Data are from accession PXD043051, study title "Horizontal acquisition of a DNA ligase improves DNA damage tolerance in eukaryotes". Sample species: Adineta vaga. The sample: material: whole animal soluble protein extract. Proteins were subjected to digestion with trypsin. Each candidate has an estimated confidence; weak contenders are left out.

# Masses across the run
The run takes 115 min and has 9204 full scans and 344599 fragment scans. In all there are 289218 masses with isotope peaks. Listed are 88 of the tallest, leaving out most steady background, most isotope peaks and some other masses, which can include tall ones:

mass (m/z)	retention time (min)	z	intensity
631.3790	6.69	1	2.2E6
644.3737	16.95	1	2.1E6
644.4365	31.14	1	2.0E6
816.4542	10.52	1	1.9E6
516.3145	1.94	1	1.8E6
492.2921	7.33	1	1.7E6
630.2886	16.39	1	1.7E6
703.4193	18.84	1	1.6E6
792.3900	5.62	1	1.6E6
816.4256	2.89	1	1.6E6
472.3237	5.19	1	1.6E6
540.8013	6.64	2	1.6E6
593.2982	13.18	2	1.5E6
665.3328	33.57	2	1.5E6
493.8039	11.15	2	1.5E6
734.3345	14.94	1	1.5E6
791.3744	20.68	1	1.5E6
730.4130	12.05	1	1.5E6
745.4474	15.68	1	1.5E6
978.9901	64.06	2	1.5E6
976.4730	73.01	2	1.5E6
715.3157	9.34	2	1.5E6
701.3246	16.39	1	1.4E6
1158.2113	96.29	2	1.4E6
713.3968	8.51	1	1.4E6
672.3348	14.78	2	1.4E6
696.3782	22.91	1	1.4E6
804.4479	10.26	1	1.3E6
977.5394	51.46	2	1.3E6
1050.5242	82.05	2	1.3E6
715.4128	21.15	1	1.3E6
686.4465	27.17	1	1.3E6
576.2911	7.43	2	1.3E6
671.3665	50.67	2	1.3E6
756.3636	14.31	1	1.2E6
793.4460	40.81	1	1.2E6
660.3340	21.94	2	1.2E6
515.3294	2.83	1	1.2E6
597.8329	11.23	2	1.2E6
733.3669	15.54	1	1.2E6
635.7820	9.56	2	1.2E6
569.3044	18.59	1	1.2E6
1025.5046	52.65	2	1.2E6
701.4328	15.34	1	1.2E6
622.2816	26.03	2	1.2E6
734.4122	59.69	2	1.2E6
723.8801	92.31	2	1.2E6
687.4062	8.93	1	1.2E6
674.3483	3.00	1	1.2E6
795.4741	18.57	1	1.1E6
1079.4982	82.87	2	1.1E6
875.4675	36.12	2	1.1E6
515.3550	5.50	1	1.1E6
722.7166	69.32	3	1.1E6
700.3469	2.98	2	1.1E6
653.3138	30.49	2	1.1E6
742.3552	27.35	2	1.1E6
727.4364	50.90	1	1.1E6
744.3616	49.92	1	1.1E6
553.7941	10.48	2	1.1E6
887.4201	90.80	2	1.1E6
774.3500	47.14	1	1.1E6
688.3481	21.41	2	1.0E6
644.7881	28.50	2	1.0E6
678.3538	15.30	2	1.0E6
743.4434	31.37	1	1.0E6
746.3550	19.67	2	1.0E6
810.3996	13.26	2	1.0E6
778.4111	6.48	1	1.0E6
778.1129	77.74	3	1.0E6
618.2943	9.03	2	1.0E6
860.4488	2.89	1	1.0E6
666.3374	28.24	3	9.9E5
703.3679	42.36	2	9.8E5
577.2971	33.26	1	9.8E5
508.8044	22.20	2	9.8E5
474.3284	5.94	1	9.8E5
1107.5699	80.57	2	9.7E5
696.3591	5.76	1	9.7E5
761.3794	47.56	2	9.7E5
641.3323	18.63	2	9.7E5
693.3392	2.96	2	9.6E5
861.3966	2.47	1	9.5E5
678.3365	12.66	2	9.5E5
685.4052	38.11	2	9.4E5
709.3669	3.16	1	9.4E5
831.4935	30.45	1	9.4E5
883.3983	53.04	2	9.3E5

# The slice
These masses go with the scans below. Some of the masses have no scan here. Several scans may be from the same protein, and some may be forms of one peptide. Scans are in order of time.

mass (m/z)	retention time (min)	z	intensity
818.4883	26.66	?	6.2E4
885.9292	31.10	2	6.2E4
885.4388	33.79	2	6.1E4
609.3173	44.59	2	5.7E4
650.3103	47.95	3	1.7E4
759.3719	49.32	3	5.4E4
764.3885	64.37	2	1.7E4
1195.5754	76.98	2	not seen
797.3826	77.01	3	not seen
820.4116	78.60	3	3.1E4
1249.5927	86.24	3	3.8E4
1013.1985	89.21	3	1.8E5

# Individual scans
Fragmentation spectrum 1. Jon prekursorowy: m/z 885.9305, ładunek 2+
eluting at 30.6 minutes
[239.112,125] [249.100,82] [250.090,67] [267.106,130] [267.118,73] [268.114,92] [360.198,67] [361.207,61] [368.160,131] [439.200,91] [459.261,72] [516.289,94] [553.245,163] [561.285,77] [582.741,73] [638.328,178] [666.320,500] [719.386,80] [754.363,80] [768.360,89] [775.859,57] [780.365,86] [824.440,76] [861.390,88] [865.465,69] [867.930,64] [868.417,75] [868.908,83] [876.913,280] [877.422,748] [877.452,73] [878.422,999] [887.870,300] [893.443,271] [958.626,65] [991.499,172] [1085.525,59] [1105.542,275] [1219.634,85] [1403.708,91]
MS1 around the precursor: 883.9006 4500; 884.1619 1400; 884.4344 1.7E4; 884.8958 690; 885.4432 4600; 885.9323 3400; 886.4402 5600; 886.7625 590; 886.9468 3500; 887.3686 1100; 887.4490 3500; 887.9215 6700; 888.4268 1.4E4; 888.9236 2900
Assignments: a2+ 239.112, b2-H2O+ 249.100, b2+ 267.106, y3+ 360.198, b3+ 368.160, b4+ 439.200, b5+ 553.245, a6+ 638.328, b6+ 666.320, b7+ 780.365, prec-H2O++ 876.913, prec-NH3++ 877.422, y9+ 991.499, y10+ 1105.542, y13+ 1403.708
Putative peptide: HETANINQFN[+0.9840]AGIANR
Probability correct: 55%
Alternative assignments: HETANINQ[+0.9840]FNAGIANR - 25%

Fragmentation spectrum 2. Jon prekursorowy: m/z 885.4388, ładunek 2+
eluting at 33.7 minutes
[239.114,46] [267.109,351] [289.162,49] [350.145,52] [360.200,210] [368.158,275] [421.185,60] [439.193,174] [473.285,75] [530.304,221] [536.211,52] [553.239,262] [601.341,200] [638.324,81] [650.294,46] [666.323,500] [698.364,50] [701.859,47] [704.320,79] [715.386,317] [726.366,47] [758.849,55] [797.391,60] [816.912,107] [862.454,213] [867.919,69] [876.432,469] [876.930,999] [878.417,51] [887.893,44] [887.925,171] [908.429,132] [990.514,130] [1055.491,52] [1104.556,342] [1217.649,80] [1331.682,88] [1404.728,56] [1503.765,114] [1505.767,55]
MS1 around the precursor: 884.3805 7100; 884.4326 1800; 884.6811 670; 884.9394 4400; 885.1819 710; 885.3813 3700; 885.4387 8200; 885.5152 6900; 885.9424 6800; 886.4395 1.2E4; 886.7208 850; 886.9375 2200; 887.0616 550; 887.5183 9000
Assignments: a2+ 239.114, b2+ 267.109, y2+ 289.162, b3-H2O+ 350.145, y3+ 360.200, b3+ 368.158, b4-H2O+ 421.185, b4+ 439.193, y4+ 473.285, y5+ 530.304, b5-NH3+ 536.211, b5+ 553.239, y6+ 601.341, a6+ 638.324, b6+ 666.323, y7-NH3+ 698.364, y13++ 701.859, y7+ 715.386, y15++ 816.912, y8+ 862.454, prec-H2O++ 876.432, prec-NH3++ 876.930, b8+ 908.429, y9+ 990.514, b9+ 1055.491, y10+ 1104.556, y11+ 1217.649, y12+ 1331.682, y14+ 1503.765
Putative peptide: HETANINQFNAGIANR
Probability correct: 99%

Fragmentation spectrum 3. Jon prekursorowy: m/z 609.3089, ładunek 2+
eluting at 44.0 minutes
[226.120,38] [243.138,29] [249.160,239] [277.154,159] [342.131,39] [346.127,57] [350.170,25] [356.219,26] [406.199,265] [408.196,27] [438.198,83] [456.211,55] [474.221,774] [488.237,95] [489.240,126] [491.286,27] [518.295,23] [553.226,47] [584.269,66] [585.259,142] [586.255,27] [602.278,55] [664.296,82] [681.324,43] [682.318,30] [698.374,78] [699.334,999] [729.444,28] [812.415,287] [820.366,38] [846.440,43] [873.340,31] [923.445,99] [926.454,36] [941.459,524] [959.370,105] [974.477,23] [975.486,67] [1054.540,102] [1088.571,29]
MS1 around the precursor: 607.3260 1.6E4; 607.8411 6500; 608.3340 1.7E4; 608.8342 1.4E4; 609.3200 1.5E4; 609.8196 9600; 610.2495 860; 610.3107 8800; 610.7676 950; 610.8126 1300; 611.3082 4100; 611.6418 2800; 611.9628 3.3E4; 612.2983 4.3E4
Assignments: no assignments
Putative peptide: unknown

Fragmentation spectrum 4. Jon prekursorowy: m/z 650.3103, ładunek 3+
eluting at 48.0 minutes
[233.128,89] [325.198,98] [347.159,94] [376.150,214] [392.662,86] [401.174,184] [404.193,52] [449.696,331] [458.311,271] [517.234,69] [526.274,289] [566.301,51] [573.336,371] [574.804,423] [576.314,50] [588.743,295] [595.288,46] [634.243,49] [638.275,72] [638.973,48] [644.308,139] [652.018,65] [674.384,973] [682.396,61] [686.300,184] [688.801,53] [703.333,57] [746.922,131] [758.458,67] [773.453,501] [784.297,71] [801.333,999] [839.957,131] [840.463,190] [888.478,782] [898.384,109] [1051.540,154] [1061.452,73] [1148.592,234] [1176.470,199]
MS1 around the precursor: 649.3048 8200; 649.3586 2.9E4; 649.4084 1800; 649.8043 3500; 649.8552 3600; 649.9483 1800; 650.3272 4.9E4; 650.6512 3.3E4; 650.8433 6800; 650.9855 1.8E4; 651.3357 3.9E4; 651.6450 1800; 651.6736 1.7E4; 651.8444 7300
Assignments: b3+ 325.198, DPY internal 376.150, b7-NH3++ 392.662, b7++ 401.174, b8++ 449.696, y4+ 458.311, b5+ 526.274, y5+ 573.336, y10++ 574.804, b10++ 588.743, b11++ 638.275, prec-H2O+++ 644.308, y6+ 674.384, b6+ 686.300, b12++ 688.801, y12-H2O++ 703.333, y7+ 773.453, b7-NH3+ 784.297, b7+ 801.333, y8+ 888.478, b8+ 898.384, y9+ 1051.540, b9+ 1061.452, y10+ 1148.592, b10+ 1176.470
Putative peptide: RPASNC[+57.0215]DPYDVTDALVR
Probability correct: 99%

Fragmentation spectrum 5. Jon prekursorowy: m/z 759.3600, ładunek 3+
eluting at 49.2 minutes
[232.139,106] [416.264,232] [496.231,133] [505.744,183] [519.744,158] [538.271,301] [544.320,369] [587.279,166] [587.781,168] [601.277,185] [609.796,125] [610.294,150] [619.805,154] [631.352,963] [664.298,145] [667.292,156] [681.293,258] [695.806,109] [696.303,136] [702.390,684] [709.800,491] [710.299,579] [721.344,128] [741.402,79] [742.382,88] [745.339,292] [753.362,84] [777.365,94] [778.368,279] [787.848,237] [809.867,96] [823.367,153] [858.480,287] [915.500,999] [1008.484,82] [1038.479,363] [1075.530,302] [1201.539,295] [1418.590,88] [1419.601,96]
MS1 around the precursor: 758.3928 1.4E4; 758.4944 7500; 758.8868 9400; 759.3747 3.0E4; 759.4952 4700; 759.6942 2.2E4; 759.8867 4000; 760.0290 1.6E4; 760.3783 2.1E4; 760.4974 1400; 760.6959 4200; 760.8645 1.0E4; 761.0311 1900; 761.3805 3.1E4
Assignments: y2+ 232.139, y4+ 416.264, b5+ 496.231, b10++ 519.744, y11++ 538.271, y5+ 544.320, b11++ 601.277, y12++ 619.805, y6+ 631.352, b12++ 681.293, y7+ 702.390, b13++ 709.800, b13++ 13C 710.299, b7+ 721.344, y8-H2O+ 741.402, y8-NH3+ 742.382, prec-H2O+++ 753.362, b8+ 778.368, b15++ 787.848, b16++ 823.367, y9+ 858.480, y10+ 915.500, b10+ 1038.479, y11+ 1075.530, b11+ 1201.539, b13+ 1418.590, b13+ 13C 1419.601
Putative peptide: GGFPHPQGPYYC[+57.0215]GVGASQALGR
Probability correct: 99%

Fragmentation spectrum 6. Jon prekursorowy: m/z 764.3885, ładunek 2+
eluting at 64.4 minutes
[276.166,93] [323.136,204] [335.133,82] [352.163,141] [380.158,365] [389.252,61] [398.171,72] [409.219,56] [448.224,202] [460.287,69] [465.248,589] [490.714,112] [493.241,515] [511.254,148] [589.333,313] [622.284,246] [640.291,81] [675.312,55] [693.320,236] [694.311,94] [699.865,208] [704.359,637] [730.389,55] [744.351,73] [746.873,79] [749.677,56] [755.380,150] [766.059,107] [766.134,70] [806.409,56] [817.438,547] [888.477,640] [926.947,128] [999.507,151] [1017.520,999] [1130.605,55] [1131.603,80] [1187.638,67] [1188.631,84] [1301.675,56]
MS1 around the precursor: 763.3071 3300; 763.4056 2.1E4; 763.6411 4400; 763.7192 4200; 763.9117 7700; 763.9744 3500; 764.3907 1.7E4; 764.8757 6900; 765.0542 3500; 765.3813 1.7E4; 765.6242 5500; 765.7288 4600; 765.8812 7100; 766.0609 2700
Assignments: y2+ 276.166, b3-H2O+ 323.136, b4-H2O+ 380.158, y3+ 389.252, b4+ 398.171, y7++ 409.219, y4+ 460.287, b5-H2O+ 493.241, b5+ 511.254, y5+ 589.333, b6-H2O+ 622.284, b6+ 640.291, b7-H2O+ 693.320, b7-NH3+ 694.311, y13++ 699.865, y6+ 704.359, prec-H2O++ 755.380, b8-H2O+ 806.409, y7+ 817.438, y8+ 888.477, y9-H2O+ 999.507, y9+ 1017.520, y10+ 1130.605, y11+ 1187.638, y11+ 13C 1188.631, y12+ 1301.675
Putative peptide: EPNGIEAIDEAITR
Probability correct: 99%

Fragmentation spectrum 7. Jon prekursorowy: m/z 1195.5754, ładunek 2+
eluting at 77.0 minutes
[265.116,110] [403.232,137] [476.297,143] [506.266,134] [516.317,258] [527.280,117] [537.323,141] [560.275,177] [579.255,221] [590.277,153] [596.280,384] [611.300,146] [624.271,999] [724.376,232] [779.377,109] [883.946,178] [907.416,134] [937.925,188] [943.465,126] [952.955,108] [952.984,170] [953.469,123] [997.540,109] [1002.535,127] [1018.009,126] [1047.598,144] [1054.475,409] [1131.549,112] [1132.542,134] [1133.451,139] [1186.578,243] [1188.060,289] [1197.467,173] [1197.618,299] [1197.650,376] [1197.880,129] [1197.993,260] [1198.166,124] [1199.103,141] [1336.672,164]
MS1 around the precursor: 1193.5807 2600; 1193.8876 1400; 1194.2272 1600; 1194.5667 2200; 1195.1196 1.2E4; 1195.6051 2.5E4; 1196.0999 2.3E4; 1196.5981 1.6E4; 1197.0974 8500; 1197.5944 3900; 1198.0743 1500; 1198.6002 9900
Assignments: y3+ 403.232, y4+ 516.317, a6+ 596.280, b6+ 624.271, y14++ 883.946, b8+ 907.416, b16++ 937.925, y15-H2O++ 943.465, b9+ 1054.475, prec-H2O++ 1186.578, y11+ 1336.672
Putative peptide: AATDQHPWFGLEQEYTLLDR
Probability correct: 90%

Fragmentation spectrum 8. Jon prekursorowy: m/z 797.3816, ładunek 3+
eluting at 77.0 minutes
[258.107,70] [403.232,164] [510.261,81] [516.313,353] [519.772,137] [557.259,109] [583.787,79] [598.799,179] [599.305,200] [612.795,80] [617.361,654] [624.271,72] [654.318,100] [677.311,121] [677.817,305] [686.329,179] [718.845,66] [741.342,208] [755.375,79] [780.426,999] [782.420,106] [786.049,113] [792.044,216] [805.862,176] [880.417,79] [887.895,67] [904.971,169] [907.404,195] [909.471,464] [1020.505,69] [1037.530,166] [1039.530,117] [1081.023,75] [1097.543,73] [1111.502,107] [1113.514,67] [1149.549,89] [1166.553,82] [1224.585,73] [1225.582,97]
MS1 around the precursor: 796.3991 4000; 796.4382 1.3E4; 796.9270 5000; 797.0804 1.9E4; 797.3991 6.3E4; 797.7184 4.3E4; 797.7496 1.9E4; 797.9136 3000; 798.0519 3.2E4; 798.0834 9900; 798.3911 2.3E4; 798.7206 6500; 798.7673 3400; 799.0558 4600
The same neutral mass as scan 7, at another charge and at about the same time. Recurring here: that scan's b6+, b8+, y3+ and y4+.
Assignments: EQ internal 258.107, y3+ 403.232, y8-H2O++ 510.261, y4+ 516.313, y9++ 583.787, b11++ 612.795, y5+ 617.361, b6+ 624.271, b12++ 677.311, b13++ 741.342, y6+ 780.426, b14++ 805.862, b8+ 907.404, y7+ 909.471, y8-NH3+ 1020.505, y8+ 1037.530, b10+ 1111.502, y9-NH3+ 1149.549, y9+ 1166.553, b11+ 1224.585, b11+ 13C 1225.582
Putative peptide: AATDQHPWFGLEQEYTLLDR
Probability correct: 99%

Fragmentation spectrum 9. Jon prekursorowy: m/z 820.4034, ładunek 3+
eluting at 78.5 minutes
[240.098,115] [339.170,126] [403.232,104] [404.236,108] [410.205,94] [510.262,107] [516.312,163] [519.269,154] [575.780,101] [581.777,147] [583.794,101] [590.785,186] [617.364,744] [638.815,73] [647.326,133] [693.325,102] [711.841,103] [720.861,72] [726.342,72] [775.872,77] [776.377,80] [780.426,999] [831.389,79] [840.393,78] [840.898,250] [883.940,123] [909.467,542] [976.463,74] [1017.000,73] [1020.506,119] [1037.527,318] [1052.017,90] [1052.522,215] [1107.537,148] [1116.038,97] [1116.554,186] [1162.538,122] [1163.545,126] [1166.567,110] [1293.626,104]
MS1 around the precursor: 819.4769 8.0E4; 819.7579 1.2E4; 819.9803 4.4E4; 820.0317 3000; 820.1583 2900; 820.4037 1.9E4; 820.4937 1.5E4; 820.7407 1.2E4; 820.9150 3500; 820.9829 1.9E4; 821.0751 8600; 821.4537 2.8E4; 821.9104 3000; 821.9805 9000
Assignments: y3+ 403.232, y8-H2O++ 510.262, y4+ 516.312, y8++ 519.269, b10-H2O++ 581.777, y9++ 583.794, b10++ 590.785, y5+ 617.364, b11-NH3++ 638.815, b11++ 647.326, b12++ 711.841, b13++ 775.872, b13++ 13C 776.377, y6+ 780.426, b14-H2O++ 831.389, b14++ 840.393, y14++ 883.940, y7+ 909.467, b8+ 976.463, y16++ 1017.000, y8-NH3+ 1020.506, y8+ 1037.527, b10-H2O+ 1162.538, b10-NH3+ 1163.545, y9+ 1166.567, b11+ 1293.626
Putative peptide: AAR[+14.0157]NEHPWFGLEQEYTLLDR
Probability correct: 45%
Alternative assignments: AARNE[+14.0157]HPWFGLEQEYTLLDR - 40%

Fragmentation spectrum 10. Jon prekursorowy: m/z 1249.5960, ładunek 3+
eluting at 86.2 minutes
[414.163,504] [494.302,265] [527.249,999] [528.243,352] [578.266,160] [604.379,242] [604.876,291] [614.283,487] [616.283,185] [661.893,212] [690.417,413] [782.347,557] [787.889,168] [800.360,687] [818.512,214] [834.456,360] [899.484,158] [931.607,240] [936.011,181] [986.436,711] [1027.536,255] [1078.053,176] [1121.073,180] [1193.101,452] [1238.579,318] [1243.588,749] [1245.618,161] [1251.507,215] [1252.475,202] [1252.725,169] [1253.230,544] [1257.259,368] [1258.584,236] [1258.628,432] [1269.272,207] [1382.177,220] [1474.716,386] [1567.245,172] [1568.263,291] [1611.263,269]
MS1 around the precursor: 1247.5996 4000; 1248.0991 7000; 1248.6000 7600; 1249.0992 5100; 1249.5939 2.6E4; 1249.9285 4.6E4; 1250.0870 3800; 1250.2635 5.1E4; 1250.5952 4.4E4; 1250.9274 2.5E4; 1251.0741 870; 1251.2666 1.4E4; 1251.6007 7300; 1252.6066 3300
Assignments: y4+ 494.302, y10++ 604.379, y10++ 13C 604.876, y11++ 661.893, y6+ 690.417, y7+ 818.512, y15++ 834.456, y8+ 931.607, y24++ 1243.588
Putative peptide: SPNELSWWNFDGSSTGQADGSNSDIYLKPVAIYK
Probability correct: 60%

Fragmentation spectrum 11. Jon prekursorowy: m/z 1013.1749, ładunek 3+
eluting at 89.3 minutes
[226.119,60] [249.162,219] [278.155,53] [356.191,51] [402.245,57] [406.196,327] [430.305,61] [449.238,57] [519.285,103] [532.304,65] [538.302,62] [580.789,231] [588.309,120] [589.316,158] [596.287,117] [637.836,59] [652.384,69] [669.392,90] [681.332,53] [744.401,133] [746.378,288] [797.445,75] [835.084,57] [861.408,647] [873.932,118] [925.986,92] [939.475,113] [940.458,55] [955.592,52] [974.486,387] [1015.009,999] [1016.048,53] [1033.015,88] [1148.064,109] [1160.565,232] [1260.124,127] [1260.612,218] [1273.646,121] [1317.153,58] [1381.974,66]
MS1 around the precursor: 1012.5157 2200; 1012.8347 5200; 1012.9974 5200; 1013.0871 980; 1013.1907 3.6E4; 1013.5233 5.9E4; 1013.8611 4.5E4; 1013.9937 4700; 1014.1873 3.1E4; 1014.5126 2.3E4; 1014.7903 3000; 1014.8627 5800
Assignments: no assignments
Putative peptide: unknown

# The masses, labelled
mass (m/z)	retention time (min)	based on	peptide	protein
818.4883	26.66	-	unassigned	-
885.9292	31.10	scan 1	HETANINQFN[+0.9840]AGIANR (uncertain)	a variant or close relative of Glutamine synthetase (A0A813W409), if the peptide is right
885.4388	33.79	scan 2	HETANINQFNAGIANR	a variant or close relative of Glutamine synthetase (A0A813W409)
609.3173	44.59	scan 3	unassigned	-
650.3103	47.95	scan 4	RPASNC[+57.0215]DPYDVTDALVR	a variant or close relative of Glutamine synthetase (A0A813W409)
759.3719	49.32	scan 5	GGFPHPQGPYYC[+57.0215]GVGASQALGR	a variant or close relative of Glutamine synthetase (A0A813W409)
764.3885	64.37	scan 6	EPNGIEAIDEAITR	a variant or close relative of Glutamine synthetase (A0A813W409)
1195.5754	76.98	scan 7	AATDQHPWFGLEQEYTLLDR	a variant or close relative of Glutamine synthetase (A0A813W409)
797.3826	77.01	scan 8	AATDQHPWFGLEQEYTLLDR	a variant or close relative of Glutamine synthetase (A0A813W409)
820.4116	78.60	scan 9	AAR[+14.0157]NEHPWFGLEQEYTLLDR (site uncertain)	a variant or close relative of Glutamine synthetase (A0A813W409)
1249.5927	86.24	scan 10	SPNELSWWNFDGSSTGQADGSNSDIYLKPVAIYK (uncertain)	a variant or close relative of Glutamine synthetase (A0A813W409), if the peptide is right
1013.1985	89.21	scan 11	unassigned	-

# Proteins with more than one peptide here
- Scans 2, 4, 5, 6, 7, 8 and 9: 6 peptides of Glutamine synthetase (EDS130_LOCUS7367, A0A813W409, Adineta ricciae) or of its close relatives. Scans 1 and 10 may belong here too.